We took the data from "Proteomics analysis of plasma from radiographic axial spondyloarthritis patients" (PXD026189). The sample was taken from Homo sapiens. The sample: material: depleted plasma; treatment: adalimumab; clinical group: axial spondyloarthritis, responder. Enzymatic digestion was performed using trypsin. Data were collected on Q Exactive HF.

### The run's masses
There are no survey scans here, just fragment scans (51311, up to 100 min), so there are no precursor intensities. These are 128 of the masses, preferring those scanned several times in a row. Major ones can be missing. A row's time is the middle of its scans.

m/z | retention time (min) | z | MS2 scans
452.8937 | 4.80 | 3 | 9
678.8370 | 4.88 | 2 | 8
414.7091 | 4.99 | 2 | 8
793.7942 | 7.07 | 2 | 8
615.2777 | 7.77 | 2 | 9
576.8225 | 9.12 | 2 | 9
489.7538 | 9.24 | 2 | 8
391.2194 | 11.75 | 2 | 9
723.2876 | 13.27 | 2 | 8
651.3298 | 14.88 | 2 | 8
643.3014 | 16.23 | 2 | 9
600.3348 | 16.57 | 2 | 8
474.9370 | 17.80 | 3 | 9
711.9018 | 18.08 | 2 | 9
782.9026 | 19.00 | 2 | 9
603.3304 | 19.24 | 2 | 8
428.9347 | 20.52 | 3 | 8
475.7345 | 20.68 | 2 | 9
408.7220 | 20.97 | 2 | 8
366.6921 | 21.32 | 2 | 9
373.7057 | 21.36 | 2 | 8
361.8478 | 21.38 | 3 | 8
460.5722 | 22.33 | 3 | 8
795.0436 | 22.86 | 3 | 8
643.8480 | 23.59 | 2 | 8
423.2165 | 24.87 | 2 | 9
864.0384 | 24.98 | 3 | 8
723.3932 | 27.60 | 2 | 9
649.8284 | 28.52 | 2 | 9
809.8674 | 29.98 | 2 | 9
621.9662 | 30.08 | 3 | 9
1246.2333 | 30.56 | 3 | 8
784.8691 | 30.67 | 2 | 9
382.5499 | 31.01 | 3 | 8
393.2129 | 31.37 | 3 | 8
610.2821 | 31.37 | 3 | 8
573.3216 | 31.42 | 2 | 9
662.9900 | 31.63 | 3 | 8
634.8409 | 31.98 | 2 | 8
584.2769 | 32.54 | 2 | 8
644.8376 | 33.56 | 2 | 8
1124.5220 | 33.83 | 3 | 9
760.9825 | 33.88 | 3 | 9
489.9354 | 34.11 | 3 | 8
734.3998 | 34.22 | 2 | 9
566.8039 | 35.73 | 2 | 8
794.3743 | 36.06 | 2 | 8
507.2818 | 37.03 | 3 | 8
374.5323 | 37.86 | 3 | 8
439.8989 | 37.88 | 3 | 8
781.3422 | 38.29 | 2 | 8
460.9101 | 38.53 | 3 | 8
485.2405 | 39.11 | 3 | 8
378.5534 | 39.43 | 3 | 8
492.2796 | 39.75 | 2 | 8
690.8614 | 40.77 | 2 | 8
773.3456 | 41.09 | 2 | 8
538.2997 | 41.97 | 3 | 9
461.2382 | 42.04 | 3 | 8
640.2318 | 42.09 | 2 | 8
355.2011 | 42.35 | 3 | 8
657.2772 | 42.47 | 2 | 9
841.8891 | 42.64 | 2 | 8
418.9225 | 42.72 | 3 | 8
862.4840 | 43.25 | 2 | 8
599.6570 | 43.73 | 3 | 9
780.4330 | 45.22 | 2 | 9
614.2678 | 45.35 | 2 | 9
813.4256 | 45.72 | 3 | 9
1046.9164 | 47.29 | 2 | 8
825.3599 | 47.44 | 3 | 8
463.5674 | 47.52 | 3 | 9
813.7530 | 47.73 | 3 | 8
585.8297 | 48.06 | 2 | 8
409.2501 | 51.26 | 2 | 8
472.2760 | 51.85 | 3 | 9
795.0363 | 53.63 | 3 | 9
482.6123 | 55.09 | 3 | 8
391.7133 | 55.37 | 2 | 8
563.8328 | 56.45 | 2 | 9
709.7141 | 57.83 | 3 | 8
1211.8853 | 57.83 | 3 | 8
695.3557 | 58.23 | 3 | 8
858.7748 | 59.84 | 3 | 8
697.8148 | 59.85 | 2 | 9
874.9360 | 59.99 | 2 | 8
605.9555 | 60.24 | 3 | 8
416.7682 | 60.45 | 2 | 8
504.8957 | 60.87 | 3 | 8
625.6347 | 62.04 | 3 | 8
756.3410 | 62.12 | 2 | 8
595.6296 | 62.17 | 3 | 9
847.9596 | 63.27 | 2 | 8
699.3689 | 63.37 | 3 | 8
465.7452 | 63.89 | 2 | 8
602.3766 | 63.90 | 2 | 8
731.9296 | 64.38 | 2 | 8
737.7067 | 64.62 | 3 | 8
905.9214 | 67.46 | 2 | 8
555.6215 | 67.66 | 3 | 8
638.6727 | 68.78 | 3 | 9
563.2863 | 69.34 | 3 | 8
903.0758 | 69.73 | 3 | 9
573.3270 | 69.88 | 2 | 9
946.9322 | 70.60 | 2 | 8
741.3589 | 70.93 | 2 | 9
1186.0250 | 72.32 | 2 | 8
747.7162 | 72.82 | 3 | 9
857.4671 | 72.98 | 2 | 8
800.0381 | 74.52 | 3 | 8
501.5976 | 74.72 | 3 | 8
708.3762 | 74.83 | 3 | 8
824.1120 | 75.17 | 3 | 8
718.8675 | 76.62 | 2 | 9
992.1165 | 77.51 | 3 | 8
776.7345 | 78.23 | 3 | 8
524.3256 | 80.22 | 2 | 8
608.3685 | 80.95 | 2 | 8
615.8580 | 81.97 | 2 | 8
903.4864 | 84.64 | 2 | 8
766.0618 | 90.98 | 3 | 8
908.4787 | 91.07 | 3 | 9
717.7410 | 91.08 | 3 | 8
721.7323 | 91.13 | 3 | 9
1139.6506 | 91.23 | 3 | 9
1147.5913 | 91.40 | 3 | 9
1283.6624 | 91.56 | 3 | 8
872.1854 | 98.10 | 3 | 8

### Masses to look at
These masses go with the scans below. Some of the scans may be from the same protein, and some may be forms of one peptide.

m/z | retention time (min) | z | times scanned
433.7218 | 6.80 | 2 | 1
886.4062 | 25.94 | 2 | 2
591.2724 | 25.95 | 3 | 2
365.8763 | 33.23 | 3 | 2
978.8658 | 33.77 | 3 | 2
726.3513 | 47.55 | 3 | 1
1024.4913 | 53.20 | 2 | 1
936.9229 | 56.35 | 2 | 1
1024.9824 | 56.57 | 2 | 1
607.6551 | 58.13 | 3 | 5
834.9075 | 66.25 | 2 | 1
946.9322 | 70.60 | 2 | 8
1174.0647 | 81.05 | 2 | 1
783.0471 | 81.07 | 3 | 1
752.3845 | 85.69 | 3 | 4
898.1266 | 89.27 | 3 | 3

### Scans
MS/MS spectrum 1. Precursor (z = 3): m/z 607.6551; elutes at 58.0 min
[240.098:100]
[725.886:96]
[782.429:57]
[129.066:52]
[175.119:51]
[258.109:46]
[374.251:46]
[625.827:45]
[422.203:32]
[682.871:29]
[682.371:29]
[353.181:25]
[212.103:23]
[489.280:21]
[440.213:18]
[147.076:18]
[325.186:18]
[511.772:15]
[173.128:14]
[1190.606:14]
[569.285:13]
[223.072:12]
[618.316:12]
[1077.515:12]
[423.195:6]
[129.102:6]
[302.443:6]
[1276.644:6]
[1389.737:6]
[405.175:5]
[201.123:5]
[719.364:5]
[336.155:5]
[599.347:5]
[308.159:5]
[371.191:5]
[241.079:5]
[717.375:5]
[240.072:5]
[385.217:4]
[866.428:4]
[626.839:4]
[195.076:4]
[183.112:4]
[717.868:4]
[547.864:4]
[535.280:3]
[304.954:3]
Interpretation: EQLSLLDRFTEDAKR [99%]
Protein: Alpha-1-antichymotrypsin (SERPINA3, P01011)
Assigned peaks: int LS-CO 173.128, y1+ 175.119, int LS-H2O 183.112, int LS 201.123, b2-H2O+ 240.098, b2-NH3+ 241.079, b2+ 258.109, b3-H2O+ 353.181, b3+ 371.191, y3+ 374.251, int LDR 385.217, b4-H2O+ 440.213, y4+ 489.280, y8++ 511.772, y9++ 569.285, y5+ 618.316, y10++ 625.827, y11++ 682.371, y11++ isotope 682.871, y12-NH3++ 717.375, y6+ 719.364, y12++ 725.886, y13++ 782.429, y7+ 866.428

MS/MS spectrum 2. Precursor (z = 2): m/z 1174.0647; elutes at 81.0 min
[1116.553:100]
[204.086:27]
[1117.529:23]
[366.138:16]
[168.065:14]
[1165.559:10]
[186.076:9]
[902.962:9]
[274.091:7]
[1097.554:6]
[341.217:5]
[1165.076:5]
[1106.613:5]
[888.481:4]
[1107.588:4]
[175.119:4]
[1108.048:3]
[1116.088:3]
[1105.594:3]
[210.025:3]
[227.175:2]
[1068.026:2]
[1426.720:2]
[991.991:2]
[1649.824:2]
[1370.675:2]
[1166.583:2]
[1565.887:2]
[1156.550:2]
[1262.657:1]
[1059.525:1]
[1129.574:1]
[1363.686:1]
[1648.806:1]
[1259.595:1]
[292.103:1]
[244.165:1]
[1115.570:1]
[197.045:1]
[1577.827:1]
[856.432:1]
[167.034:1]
Interpretation: DPNTDRWVATGIVSWGIGC[+57.0215]SR [90%]
Protein: Complement C1r subcomponent (C1R, P00736)
Assigned peaks: y1+ 175.119, y16++ 902.962, y19-NH3++ 1059.525, y19++ 1068.026, y20-NH3++ 1108.048, y20++ 1116.553, y10-NH3+ 1117.529, b10+ 1156.550, precursor-H2O++ 1165.076, precursor-NH3++ 1165.559, y13+ 1363.686, y15+ 1648.806

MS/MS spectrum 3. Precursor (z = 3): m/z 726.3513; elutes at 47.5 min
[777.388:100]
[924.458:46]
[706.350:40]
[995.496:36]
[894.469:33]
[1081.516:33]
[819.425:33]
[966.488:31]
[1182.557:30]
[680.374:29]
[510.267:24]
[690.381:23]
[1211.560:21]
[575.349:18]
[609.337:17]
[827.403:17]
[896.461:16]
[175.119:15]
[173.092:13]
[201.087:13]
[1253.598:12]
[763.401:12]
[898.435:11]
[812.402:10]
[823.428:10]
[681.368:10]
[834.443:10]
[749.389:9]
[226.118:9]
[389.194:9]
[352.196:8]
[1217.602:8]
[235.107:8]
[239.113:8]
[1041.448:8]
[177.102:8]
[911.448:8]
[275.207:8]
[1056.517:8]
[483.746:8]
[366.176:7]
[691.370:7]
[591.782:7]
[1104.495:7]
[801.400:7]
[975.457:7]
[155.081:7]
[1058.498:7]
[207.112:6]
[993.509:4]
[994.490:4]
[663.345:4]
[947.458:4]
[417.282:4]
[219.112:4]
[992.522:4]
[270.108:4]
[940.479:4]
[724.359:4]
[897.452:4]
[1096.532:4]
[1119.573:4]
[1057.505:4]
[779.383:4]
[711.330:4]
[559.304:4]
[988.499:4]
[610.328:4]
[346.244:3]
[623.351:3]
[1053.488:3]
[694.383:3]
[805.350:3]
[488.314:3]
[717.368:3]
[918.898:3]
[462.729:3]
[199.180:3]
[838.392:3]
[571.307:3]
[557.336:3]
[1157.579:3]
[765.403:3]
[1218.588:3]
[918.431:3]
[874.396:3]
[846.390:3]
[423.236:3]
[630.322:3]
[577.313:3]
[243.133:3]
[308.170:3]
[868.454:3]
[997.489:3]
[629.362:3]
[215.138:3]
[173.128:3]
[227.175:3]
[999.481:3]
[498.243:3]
Interpretation: RLYGSEAFATDFQ[+0.9840]DSAAAKK [98%]
Protein: Alpha-1-antichymotrypsin (SERPINA3, P01011)
Assigned peaks: int AT-H2O 155.081, int AT 173.092, int EA 201.087, int AF 219.112, y2+ 275.207, y3+ 346.244, b7++ 389.194, y4+ 417.282, b8++ 462.729, y9++ 483.746, y5+ 488.314, b9++ 498.243, y6-H2O+ 557.336, b5-H2O+ 559.304, y6+ 575.349, b5+ 577.313, y11++ 591.782, y7+ 690.381, b6+ 706.350, a7+ 749.389, b7+ 777.388, y8-H2O+ 801.400, y8+ 819.425, a8+ 896.461, b8+ 924.458, y9+ 966.488, b9+ 995.496, y10+ 1081.516, b10+ 1096.532, y11+ 1182.557, b11+ 1211.560, y12+ 1253.598

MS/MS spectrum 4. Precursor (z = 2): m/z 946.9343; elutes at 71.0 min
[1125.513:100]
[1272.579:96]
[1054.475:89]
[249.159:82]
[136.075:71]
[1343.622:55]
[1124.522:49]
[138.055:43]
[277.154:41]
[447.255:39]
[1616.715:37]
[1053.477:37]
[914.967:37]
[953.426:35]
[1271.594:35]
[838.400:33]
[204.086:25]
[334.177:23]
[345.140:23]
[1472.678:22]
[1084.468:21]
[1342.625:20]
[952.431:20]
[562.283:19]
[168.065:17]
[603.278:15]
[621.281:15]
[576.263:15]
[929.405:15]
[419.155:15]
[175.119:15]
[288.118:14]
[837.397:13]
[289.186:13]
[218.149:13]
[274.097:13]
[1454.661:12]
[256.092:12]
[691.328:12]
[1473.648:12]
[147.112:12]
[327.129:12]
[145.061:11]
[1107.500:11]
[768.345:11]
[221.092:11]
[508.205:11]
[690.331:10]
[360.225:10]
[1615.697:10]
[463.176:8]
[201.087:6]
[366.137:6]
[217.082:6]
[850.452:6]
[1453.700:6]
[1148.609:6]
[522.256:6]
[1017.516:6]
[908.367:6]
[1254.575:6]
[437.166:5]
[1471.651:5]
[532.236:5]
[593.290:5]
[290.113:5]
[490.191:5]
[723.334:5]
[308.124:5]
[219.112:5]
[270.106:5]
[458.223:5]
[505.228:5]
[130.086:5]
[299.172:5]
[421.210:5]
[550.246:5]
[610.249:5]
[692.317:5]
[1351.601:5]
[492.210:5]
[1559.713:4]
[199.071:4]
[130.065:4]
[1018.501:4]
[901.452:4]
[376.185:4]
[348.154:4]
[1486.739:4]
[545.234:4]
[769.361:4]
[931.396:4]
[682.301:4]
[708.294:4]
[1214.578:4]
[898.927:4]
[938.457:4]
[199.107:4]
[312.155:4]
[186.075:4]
Interpretation: LYGSEAFATDFQ[+0.9840]DSAAAK [99%]
Protein: Alpha-1-antichymotrypsin (SERPINA3, P01011)
Assigned peaks: y1-NH3+ 130.086, Y immonium 136.075, int GS 145.061, y1+ 147.112, int SE-H2O 199.071, int EA 201.087, int SE 217.082, y2+ 218.149, int AF 219.112, int YG 221.092, a2+ 249.159, b2+ 277.154, int SEA 288.118, y3+ 289.186, int YGS-H2O 290.113, int YGS 308.124, b3+ 334.177, int GSEA 345.140, int EAF 348.154, y4+ 360.225, b4+ 421.210, int YGSE 437.166, y5+ 447.255, a5+ 522.256, b5-H2O+ 532.236, b5+ 550.246, y6+ 562.283, b6-H2O+ 603.278, b6+ 621.281, y7+ 691.328, b7+ 768.345, y8+ 838.400, y9+ 953.426, y10+ 1054.475, y11-H2O+ 1107.500, y11+ 1125.513, y12-H2O+ 1254.575, y12+ 1272.579, y13+ 1343.622, y14-H2O+ 1454.661, y14+ 1472.678, y15+ 1559.713, y16+ 1616.715

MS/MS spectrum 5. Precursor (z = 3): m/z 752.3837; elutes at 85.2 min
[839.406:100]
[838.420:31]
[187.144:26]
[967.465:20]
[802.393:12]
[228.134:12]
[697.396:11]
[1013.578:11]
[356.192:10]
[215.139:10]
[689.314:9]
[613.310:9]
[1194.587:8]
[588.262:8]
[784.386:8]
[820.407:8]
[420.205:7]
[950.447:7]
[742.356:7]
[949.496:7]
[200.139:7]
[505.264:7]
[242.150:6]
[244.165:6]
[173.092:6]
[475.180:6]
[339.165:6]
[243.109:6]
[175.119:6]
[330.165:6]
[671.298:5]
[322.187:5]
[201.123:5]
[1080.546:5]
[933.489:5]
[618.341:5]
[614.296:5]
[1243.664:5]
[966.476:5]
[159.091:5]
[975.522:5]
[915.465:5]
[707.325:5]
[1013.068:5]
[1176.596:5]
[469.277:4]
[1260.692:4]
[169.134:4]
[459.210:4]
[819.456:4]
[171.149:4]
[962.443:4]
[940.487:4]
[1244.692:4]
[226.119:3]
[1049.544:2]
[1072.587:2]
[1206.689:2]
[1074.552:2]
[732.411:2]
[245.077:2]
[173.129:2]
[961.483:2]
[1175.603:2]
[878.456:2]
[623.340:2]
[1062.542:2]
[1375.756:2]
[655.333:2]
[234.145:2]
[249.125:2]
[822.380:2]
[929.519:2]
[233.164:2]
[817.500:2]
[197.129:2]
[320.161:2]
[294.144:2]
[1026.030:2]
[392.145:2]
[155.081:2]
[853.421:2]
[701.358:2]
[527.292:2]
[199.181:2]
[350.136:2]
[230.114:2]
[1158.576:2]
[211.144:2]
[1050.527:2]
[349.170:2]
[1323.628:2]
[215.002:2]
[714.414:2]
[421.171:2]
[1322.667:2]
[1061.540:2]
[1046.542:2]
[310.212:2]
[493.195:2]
Interpretation: TLDEFTIIQNLQPQYQ[+0.9840]FR [55%]; else TLDEFTIIQNLQPQ[+0.9840]YQFR [45%]
Same sequence; the site is what is uncertain.
Protein: Complement C1r subcomponent (C1R, P00736)
Assigned peaks under the best match: y1+ 175.119, a2+ 187.144, b2-H2O+ 197.129, int NL-CO 200.139, b2+ 215.139, y3++ 226.119, int NL 228.134, int IQ 242.150, int QN 243.109, int DE 245.077, int FT 249.125, y2+ 322.187, b3+ 330.165, int IQN 356.192, int DEF 392.145, y6++ 420.205, int QYQ[+0.9840] 421.171, b4+ 459.210, int IIQN 469.277, int DEFT 493.195, b5-H2O+ 588.262, y4+ 614.296, b6-H2O+ 689.314, b6+ 707.325, y5+ 742.356, b7-H2O+ 802.393, b7+ 820.407, y6-NH3+ 822.380, y6+ 839.406, b8+ 933.489, y7-NH3+ 950.447, y7+ 967.465, b9+ 1061.540, b9+ isotope 1062.542, y8+ 1080.546, b10-NH3+ 1158.576, b10+ 1175.603, y9+ 1194.587, y10+ 1322.667

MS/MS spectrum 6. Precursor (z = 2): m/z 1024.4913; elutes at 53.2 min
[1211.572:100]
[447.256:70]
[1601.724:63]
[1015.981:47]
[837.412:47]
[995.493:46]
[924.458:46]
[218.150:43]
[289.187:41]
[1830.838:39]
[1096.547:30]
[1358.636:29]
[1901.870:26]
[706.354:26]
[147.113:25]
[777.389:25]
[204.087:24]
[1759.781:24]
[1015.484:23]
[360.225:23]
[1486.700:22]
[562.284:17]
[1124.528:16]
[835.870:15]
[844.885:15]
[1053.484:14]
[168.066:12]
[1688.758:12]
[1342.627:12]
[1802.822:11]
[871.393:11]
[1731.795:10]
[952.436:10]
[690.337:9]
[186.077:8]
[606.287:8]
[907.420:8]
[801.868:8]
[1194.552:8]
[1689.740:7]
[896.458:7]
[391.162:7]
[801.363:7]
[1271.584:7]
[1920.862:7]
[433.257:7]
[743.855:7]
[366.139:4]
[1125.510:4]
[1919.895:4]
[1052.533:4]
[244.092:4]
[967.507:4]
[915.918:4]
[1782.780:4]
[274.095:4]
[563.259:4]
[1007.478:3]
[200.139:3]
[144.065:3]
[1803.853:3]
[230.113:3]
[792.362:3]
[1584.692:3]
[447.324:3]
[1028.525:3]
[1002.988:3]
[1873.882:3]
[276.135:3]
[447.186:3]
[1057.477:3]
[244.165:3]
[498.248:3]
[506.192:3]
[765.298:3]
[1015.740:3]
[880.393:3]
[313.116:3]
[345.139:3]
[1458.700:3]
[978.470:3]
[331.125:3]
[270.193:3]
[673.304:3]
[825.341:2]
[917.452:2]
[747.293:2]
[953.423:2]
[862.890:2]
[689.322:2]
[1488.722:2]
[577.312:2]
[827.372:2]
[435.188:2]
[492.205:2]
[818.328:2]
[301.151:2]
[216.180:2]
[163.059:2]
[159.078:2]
Relative to scan 3, this peptide measures about 129.06 Da lighter. Recurring here: scan 3's b5+, b6+, b7+, b8+, b9+, b9++, b10+ and b11+. Shifted by that mass: that scan's y9+ to 837.412 (y8+ here), y10+ to 952.436 (y9+ here), y11+ to 1053.484 (y10+ here), y12+ to 1124.528 (y11+ here).
Interpretation: RLYGSEAFATDFQDSAAAK [99%]
Protein: Alpha-1-antichymotrypsin (SERPINA3, P01011)
Assigned peaks: y1+ 147.113, int SA 159.078, y2-H2O+ 200.139, y2+ 218.150, int SAA 230.113, int QD 244.092, b2+ 270.193, int FQ 276.135, y3+ 289.187, int SAAA 301.151, int QDS-H2O 313.116, int QDS 331.125, int GSEA 345.139, y4+ 360.225, int DFQ 391.162, b3+ 433.257, int SEAF 435.188, y5+ 447.256, b9++ 498.248, int DFQD 506.192, y6+ 562.284, b5+ 577.312, b11++ 606.287, b6-NH3+ 689.322, y7+ 690.337, b6+ 706.354, b13++ 743.855, b7+ 777.389, b14-H2O++ 792.362, b14++ 801.363, b14++ isotope 801.868, b15-H2O++ 835.870, y8+ 837.412, b15++ 844.885, b16-H2O++ 871.393, b16++ 880.393, a8+ 896.458, b17++ 915.918, b8+ 924.458, y9+ 952.436, a9+ 967.507, b9-NH3+ 978.470, b9+ 995.493, precursor-H2O++ 1015.484, precursor-NH3++ 1015.981, y10+ 1053.484, b10+ 1096.547, y11+ 1124.528, b11-NH3+ 1194.552, b11+ 1211.572, y12+ 1271.584, y13+ 1342.627, b12+ 1358.636, a13+ 1458.700, b13+ 1486.700, b14-NH3+ 1584.692, b14+ 1601.724, b15+ 1688.758, a16+ 1731.795, b16+ 1759.781, b17+ 1830.838, y18-H2O+ 1873.882, b18+ 1901.870

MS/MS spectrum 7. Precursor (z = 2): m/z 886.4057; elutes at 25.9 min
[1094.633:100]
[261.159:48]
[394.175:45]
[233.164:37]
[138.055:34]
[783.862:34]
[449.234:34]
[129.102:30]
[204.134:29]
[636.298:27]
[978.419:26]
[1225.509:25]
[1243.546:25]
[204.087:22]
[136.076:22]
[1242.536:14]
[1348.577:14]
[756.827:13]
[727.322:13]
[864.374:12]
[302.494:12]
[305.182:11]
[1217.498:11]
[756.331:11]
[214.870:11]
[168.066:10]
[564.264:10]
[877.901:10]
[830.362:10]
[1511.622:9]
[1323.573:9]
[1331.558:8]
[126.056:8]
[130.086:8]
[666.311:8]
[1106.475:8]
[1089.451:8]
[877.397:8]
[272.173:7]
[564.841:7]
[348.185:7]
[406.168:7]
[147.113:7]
Interpretation: IFYNQQNHYDGSTGK [99%]
Protein: Adiponectin (ADIPOQ, Q15848)
Assigned peaks: y1-H2O+ 129.102, y1-NH3+ 130.086, Y immonium 136.076, y1+ 147.113, y2+ 204.134, a2+ 233.164, b2+ 261.159, y3+ 305.182, int YNQ 406.168, y5+ 449.234, y6+ 564.264, b5+ 666.311, y7+ 727.322, y13++ 756.331, y13++ isotope 756.827, y8+ 864.374, precursor-H2O++ 877.397, precursor-NH3++ 877.901, y9+ 978.419, y10-NH3+ 1089.451, y10+ 1106.475, y11-NH3+ 1217.498, b10+ 1323.573, y12-NH3+ 1331.558, y12+ 1348.577, y13+ 1511.622

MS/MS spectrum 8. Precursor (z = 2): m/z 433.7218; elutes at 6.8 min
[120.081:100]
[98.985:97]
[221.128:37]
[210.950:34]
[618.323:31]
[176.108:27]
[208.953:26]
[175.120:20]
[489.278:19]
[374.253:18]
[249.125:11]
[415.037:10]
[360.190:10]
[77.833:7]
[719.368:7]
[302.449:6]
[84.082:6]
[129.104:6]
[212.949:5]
Relative to scan 1, this peptide measures about 954.51 Da lighter. Shared peaks include that scan's y1+, y3+, y4+, y5+ and y6+.
Interpretation: FTEDAKR [99%]
Protein: Alpha-1-antichymotrypsin (SERPINA3, P01011)
Assigned peaks: K-NH3 immonium 84.082, F immonium 120.081, y1+ 175.120, a2+ 221.128, b2+ 249.125, y6++ 360.190, y3+ 374.253, y4+ 489.278, y5+ 618.323, y6+ 719.368

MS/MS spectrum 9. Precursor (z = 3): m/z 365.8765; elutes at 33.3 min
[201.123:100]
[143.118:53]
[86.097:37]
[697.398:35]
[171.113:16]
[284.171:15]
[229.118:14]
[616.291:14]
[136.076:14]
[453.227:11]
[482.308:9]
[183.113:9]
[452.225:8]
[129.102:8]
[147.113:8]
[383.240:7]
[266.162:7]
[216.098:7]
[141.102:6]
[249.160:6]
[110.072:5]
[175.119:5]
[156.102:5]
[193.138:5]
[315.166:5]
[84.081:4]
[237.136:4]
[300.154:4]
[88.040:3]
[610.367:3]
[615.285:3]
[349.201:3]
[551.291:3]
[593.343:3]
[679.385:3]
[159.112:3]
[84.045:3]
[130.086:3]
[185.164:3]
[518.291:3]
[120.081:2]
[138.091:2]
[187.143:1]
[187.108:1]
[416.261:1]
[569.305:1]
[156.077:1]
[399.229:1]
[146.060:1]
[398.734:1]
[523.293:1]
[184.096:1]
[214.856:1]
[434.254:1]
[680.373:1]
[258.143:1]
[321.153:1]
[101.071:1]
Interpretation: N[+0.9840]LAVSQVVHK [98%]
Protein: Alpha-1-antichymotrypsin (SERPINA3, P01011)
Assigned peaks: Q-NH3 immonium 84.045, K-NH3 immonium 84.081, L/I immonium 86.097, a1+ 88.040, Q immonium 101.071, H immonium 110.072, y1-H2O+ 129.102, y1-NH3+ 130.086, int AV-CO 143.118, y1+ 147.113, int VS-CO 159.112, int AV 171.113, int VS 187.108, a2+ 201.123, int SQ 216.098, b2+ 229.118, int VH 237.136, int AVS 258.143, y2-H2O+ 266.162, y2+ 284.171, b3+ 300.154, int VSQ 315.166, y6++ 349.201, y3+ 383.240, y7++ 398.734, y8++ 434.254, y4+ 482.308, y5-NH3+ 593.343, y5+ 610.367, y6-H2O+ 679.385, y6-NH3+ 680.373, y6+ 697.398

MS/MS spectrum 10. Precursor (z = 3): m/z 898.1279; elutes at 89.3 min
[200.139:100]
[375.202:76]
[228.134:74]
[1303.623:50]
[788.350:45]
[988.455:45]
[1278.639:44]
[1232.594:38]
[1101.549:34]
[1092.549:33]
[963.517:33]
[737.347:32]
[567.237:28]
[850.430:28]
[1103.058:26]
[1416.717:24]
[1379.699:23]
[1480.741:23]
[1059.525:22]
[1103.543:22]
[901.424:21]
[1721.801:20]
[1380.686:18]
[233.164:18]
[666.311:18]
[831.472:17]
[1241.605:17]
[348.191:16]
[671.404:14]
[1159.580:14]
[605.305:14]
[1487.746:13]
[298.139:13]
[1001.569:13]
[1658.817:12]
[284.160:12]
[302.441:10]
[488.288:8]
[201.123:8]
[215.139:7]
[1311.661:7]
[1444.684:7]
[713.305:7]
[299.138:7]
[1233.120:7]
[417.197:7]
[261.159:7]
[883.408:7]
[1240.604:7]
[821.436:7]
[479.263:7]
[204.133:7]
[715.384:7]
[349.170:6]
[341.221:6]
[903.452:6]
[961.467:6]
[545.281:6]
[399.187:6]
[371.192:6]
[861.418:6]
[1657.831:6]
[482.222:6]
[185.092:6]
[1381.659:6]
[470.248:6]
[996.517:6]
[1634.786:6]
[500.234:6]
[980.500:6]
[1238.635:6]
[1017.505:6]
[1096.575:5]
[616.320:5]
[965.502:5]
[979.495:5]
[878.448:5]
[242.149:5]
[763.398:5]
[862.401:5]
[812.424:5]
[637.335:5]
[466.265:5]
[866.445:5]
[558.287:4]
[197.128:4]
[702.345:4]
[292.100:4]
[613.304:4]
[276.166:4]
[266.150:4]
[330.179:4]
Interpretation: NIFISPVSISM[+15.9949]ALAMLSLGTC[+57.0215]GHTR [99%]
Protein: Corticosteroid-binding globulin (SERPINA6, P08185)
Assigned peaks: int SP 185.092, int PV 197.128, a2+ 200.139, int IS 201.123, b2+ 228.134, int IF-CO 233.164, int IF 261.159, int SPV-H2O 266.150, y2+ 276.166, int SPV 284.160, int FIS-H2O 330.179, int FIS 348.191, int SPVS 371.192, b3+ 375.202, y4+ 470.248, b4+ 488.288, b5-NH3+ 558.287, y6-H2O+ 713.305, y7+ 788.350, y16++ 861.418, y8-H2O+ 883.408, y8+ 901.424, y18++ 961.467, y9+ 988.455, y20++ 1059.525, y10+ 1101.549, y21++ 1103.058, y22++ 1159.580, y11+ 1232.594, y23++ 1233.120, y12+ 1303.623, y13+ 1416.717, y14+ 1487.746, y15+ 1634.786, y16+ 1721.801

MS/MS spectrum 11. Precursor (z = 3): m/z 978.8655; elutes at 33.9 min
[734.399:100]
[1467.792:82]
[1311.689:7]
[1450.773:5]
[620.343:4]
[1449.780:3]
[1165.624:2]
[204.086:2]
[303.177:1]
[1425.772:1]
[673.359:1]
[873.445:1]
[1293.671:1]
Interpretation: [+42.0106]-C[+57.0215]PAGWKLLAMLALVLVVM[+15.9949]VWYSISR [50%]
Protein: Isoform 2 of CMP-N-acetylneuraminate-beta-galactosamide-alpha-2,3-sialyltransferase 4 (ST3GAL4, Q11206-2), if the peptide is right
Assigned peaks: b13++ 734.399, b13-H2O+ 1449.780, b13-NH3+ 1450.773, b13+ 1467.792

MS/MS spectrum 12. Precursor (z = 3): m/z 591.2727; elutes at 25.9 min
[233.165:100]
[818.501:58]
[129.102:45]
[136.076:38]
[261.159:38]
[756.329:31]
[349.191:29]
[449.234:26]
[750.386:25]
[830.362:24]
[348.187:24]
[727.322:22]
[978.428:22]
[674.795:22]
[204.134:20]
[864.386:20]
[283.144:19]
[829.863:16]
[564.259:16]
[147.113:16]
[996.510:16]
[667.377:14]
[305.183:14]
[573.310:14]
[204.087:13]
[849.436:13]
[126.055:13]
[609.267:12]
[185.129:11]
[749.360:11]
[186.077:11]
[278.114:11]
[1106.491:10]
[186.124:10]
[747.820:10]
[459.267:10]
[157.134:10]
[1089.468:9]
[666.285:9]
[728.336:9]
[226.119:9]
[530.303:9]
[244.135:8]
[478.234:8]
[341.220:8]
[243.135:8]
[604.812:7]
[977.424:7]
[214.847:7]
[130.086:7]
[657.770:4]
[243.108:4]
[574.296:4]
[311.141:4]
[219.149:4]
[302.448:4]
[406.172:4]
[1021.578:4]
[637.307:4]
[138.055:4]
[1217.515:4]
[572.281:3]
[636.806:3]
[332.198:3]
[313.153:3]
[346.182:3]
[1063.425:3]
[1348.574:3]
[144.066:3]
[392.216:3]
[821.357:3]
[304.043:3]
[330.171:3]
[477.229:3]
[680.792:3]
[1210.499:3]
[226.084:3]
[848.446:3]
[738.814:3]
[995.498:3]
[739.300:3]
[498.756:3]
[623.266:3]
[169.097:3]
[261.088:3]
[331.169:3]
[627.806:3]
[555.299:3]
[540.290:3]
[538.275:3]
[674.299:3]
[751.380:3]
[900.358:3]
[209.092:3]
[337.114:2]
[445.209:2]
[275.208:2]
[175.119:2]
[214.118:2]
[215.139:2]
The same neutral mass as scan 7, at another charge and at about the same time. The peaks in common include that scan's y5+, y6+, y7+, y8+, y9+, y10+, y12+ and y13++.
Interpretation: IFYNQQNHYDGSTGK [99%]
Protein: Adiponectin (ADIPOQ, Q15848)
Assigned peaks: y1-H2O+ 129.102, y1-NH3+ 130.086, Y immonium 136.076, y1+ 147.113, y2-H2O+ 186.124, y2+ 204.134, a2+ 233.165, int NQ 243.108, b2+ 261.159, int YN 278.114, int FY-CO 283.144, y3+ 305.183, int FY 311.141, y4+ 392.216, int YNQ 406.172, y5+ 449.234, b4+ 538.275, y6+ 564.259, y11-NH3++ 609.267, y12-NH3++ 666.285, y12++ 674.795, y7+ 727.322, y13-NH3++ 747.820, y13++ 756.329, y14-NH3++ 821.357, y14++ 829.863, y14++ isotope 830.362, y8+ 864.386, y9+ 978.428, y10-NH3+ 1089.468, y10+ 1106.491, y11-NH3+ 1217.515, y12+ 1348.574

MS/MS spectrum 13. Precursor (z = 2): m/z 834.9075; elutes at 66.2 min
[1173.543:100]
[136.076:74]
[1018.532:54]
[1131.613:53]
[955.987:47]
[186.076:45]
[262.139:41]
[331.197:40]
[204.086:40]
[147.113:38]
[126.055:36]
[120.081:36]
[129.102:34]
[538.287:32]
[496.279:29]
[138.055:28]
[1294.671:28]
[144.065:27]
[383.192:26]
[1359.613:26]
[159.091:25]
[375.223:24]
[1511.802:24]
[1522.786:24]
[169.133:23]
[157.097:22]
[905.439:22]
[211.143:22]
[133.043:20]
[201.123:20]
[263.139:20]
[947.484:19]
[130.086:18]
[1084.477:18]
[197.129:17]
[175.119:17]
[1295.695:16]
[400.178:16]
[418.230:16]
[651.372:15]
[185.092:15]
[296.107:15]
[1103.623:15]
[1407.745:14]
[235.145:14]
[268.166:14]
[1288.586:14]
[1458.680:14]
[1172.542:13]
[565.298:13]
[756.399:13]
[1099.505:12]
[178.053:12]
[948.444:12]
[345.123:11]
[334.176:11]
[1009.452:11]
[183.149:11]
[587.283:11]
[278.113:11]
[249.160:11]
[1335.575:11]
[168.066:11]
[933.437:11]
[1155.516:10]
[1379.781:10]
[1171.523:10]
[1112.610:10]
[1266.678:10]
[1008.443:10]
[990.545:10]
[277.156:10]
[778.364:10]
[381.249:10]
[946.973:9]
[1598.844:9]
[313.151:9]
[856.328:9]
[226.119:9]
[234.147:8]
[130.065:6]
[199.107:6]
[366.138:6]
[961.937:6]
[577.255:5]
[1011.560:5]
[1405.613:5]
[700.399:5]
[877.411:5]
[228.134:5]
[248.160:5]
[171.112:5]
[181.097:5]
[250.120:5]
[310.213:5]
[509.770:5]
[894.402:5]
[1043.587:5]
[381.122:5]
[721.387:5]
Interpretation: LPVAN[+0.9840]PQAC[+57.0215]ENWLR [99%]
Protein: Complement C1r subcomponent (C1R, P00736)
Assigned peaks: C(cam) immonium 133.043, W immonium 159.091, y1+ 175.119, a2+ 183.149, b2+ 211.143, b3+ 310.213, b4+ 381.249, b5+ 496.279, y9++ 587.283, b7+ 721.387, y13++ 778.364, y6+ 877.411, y7+ 948.444, y9-H2O+ 1155.516, y9+ 1173.543, y10+ 1288.586, y11+ 1359.613, y12+ 1458.680

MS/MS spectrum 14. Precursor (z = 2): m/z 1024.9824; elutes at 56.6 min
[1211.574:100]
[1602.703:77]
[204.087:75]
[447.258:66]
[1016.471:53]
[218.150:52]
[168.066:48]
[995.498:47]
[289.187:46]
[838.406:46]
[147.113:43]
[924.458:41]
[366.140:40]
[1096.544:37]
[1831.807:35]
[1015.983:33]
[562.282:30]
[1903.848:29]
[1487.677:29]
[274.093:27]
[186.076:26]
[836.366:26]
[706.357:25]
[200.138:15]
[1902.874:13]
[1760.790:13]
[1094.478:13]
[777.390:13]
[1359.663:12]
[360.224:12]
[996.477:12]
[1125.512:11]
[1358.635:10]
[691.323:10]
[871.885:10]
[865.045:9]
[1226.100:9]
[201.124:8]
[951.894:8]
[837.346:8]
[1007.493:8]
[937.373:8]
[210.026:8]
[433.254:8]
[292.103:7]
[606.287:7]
Relative to scan 6, the neutral mass is about 0.98 Da heavier. Shared peaks include that scan's b11++, b12+, y1+, y2+, y3+, y4+, y5+ and y6+. Shifted by that mass: scan 6's b13+ to 1487.677, b14+ to 1602.703, b16+ to 1760.790, b17+ to 1831.807, b18+ to 1902.874.
Interpretation: RLYGSEAFATDFQ[+0.9840]DSAAAK [99%]
Protein: Alpha-1-antichymotrypsin (SERPINA3, P01011)
Assigned peaks: y1+ 147.113, y2-H2O+ 200.138, y2-NH3+ 201.124, y2+ 218.150, y3+ 289.187, y4+ 360.224, b3+ 433.254, y5+ 447.258, y6+ 562.282, b11++ 606.287, y7+ 691.323, b6+ 706.357, b7+ 777.390, b15-H2O++ 836.366, y8+ 838.406, b16-H2O++ 871.885, b8+ 924.458, b9+ 995.498, precursor-H2O++ 1015.983, precursor-NH3++ 1016.471, b10+ 1096.544, y11+ 1125.512, b11+ 1211.574, b12+ 1358.635, b13+ 1487.677, b14+ 1602.703, b16+ 1760.790, b17+ 1831.807, b18+ 1902.874

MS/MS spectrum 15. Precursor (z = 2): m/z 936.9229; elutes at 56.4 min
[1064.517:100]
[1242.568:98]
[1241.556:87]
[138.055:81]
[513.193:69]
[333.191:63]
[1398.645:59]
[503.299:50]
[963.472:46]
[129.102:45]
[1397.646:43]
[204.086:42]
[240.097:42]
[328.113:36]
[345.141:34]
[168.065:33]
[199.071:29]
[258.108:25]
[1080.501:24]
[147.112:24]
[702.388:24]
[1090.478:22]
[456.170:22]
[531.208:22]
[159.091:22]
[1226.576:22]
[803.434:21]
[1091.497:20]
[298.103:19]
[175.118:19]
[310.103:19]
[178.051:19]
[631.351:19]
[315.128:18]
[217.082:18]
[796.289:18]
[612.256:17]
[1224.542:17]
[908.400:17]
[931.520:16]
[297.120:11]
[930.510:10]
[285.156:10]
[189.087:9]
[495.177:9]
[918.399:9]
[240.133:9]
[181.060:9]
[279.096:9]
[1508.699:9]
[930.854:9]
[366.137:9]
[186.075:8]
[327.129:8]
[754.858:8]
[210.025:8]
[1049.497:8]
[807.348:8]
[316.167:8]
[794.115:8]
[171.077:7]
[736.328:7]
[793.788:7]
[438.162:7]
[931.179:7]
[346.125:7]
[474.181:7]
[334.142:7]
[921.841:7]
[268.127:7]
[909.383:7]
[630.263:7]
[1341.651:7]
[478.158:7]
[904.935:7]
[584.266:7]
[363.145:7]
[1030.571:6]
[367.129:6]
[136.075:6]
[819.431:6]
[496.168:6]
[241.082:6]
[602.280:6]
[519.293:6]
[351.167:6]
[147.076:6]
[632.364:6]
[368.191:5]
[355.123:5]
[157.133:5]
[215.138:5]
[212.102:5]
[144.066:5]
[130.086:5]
Interpretation: none found

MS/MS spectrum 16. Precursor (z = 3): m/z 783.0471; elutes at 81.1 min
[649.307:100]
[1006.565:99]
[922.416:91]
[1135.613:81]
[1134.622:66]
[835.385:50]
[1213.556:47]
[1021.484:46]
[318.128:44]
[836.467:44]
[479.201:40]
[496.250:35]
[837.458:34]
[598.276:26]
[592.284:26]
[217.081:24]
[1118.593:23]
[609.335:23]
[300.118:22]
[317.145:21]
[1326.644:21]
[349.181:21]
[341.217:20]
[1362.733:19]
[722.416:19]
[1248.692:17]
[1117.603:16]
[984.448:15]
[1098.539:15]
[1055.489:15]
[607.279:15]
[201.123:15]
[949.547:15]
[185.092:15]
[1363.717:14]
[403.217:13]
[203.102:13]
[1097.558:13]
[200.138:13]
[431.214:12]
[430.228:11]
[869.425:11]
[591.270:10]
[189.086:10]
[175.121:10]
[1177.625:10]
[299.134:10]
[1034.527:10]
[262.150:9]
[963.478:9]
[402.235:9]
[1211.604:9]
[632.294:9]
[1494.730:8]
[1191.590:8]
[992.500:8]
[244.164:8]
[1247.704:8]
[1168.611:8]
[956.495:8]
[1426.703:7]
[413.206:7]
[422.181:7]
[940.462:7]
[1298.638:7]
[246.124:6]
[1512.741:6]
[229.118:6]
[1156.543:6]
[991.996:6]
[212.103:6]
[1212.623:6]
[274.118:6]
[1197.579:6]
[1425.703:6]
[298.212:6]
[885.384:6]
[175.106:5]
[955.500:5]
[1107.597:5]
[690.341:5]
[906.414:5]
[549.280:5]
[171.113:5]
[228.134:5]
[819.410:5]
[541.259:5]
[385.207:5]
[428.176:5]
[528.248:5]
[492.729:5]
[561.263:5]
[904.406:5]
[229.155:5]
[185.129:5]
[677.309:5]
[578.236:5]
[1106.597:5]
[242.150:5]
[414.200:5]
Interpretation: DPNTDRWVATGIVSWGIGC[+57.0215]SR [99%]
Protein: Complement C1r subcomponent (C1R, P00736)
Assigned peaks: y1+ 175.121, a2+ 185.092, int GIG 228.134, y2+ 262.150, a3+ 299.134, y3+ 422.181, b4+ 428.176, y4+ 479.201, b8++ 492.729, b9++ 528.248, y5+ 592.284, b11-H2O++ 598.276, b11++ 607.279, y6+ 649.307, y7+ 835.385, b16-H2O++ 869.425, b7+ 885.384, y8-H2O+ 904.406, y8+ 922.416, b18++ 963.478, b8+ 984.448, y9+ 1021.484, b9+ 1055.489, b10+ 1156.543, y11+ 1191.590, b11+ 1213.556, a12+ 1298.638, b12+ 1326.644, b13+ 1425.703, b13+ isotope 1426.703, b14-H2O+ 1494.730, b14+ 1512.741

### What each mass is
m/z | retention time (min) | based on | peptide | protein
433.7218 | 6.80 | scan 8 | FTEDAKR | SERPINA3
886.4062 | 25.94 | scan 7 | IFYNQQNHYDGSTGK | ADIPOQ
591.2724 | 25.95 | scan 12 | IFYNQQNHYDGSTGK | ADIPOQ
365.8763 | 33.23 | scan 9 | N[+0.9840]LAVSQVVHK | SERPINA3
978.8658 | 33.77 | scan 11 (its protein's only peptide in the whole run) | [+42.0106]-C[+57.0215]PAGWKLLAMLALVLVVM[+15.9949]VWYSISR (only a guess) | ST3GAL4, if the peptide is right (rests on one peptide)
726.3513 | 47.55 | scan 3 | RLYGSEAFATDFQ[+0.9840]DSAAAKK | SERPINA3
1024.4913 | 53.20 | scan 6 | RLYGSEAFATDFQDSAAAK | SERPINA3
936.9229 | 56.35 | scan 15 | unlabelled | -
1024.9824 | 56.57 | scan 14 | RLYGSEAFATDFQ[+0.9840]DSAAAK | SERPINA3
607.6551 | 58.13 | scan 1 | EQLSLLDRFTEDAKR | SERPINA3
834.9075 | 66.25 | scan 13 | LPVAN[+0.9840]PQAC[+57.0215]ENWLR | C1R
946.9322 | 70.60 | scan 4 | LYGSEAFATDFQ[+0.9840]DSAAAK | SERPINA3
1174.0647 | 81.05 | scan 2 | DPNTDRWVATGIVSWGIGC[+57.0215]SR | C1R
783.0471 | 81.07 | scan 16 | DPNTDRWVATGIVSWGIGC[+57.0215]SR | C1R
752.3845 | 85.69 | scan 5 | TLDEFTIIQNLQPQYQ[+0.9840]FR (site uncertain) | C1R
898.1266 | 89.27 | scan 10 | NIFISPVSISM[+15.9949]ALAMLSLGTC[+57.0215]GHTR | SERPINA6

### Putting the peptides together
- Scans 1, 3, 4, 6, 8, 9 and 14: 6 peptides of Alpha-1-antichymotrypsin (SERPINA3, P01011). These scans cover residues 145-178 and 351-360 of its 423 residues.
- Scans 2, 5, 13 and 16: 3 peptides of Complement C1r subcomponent (C1R, P00736). These scans cover residues 314-331, 612-625 and 662-682 of its 705 residues.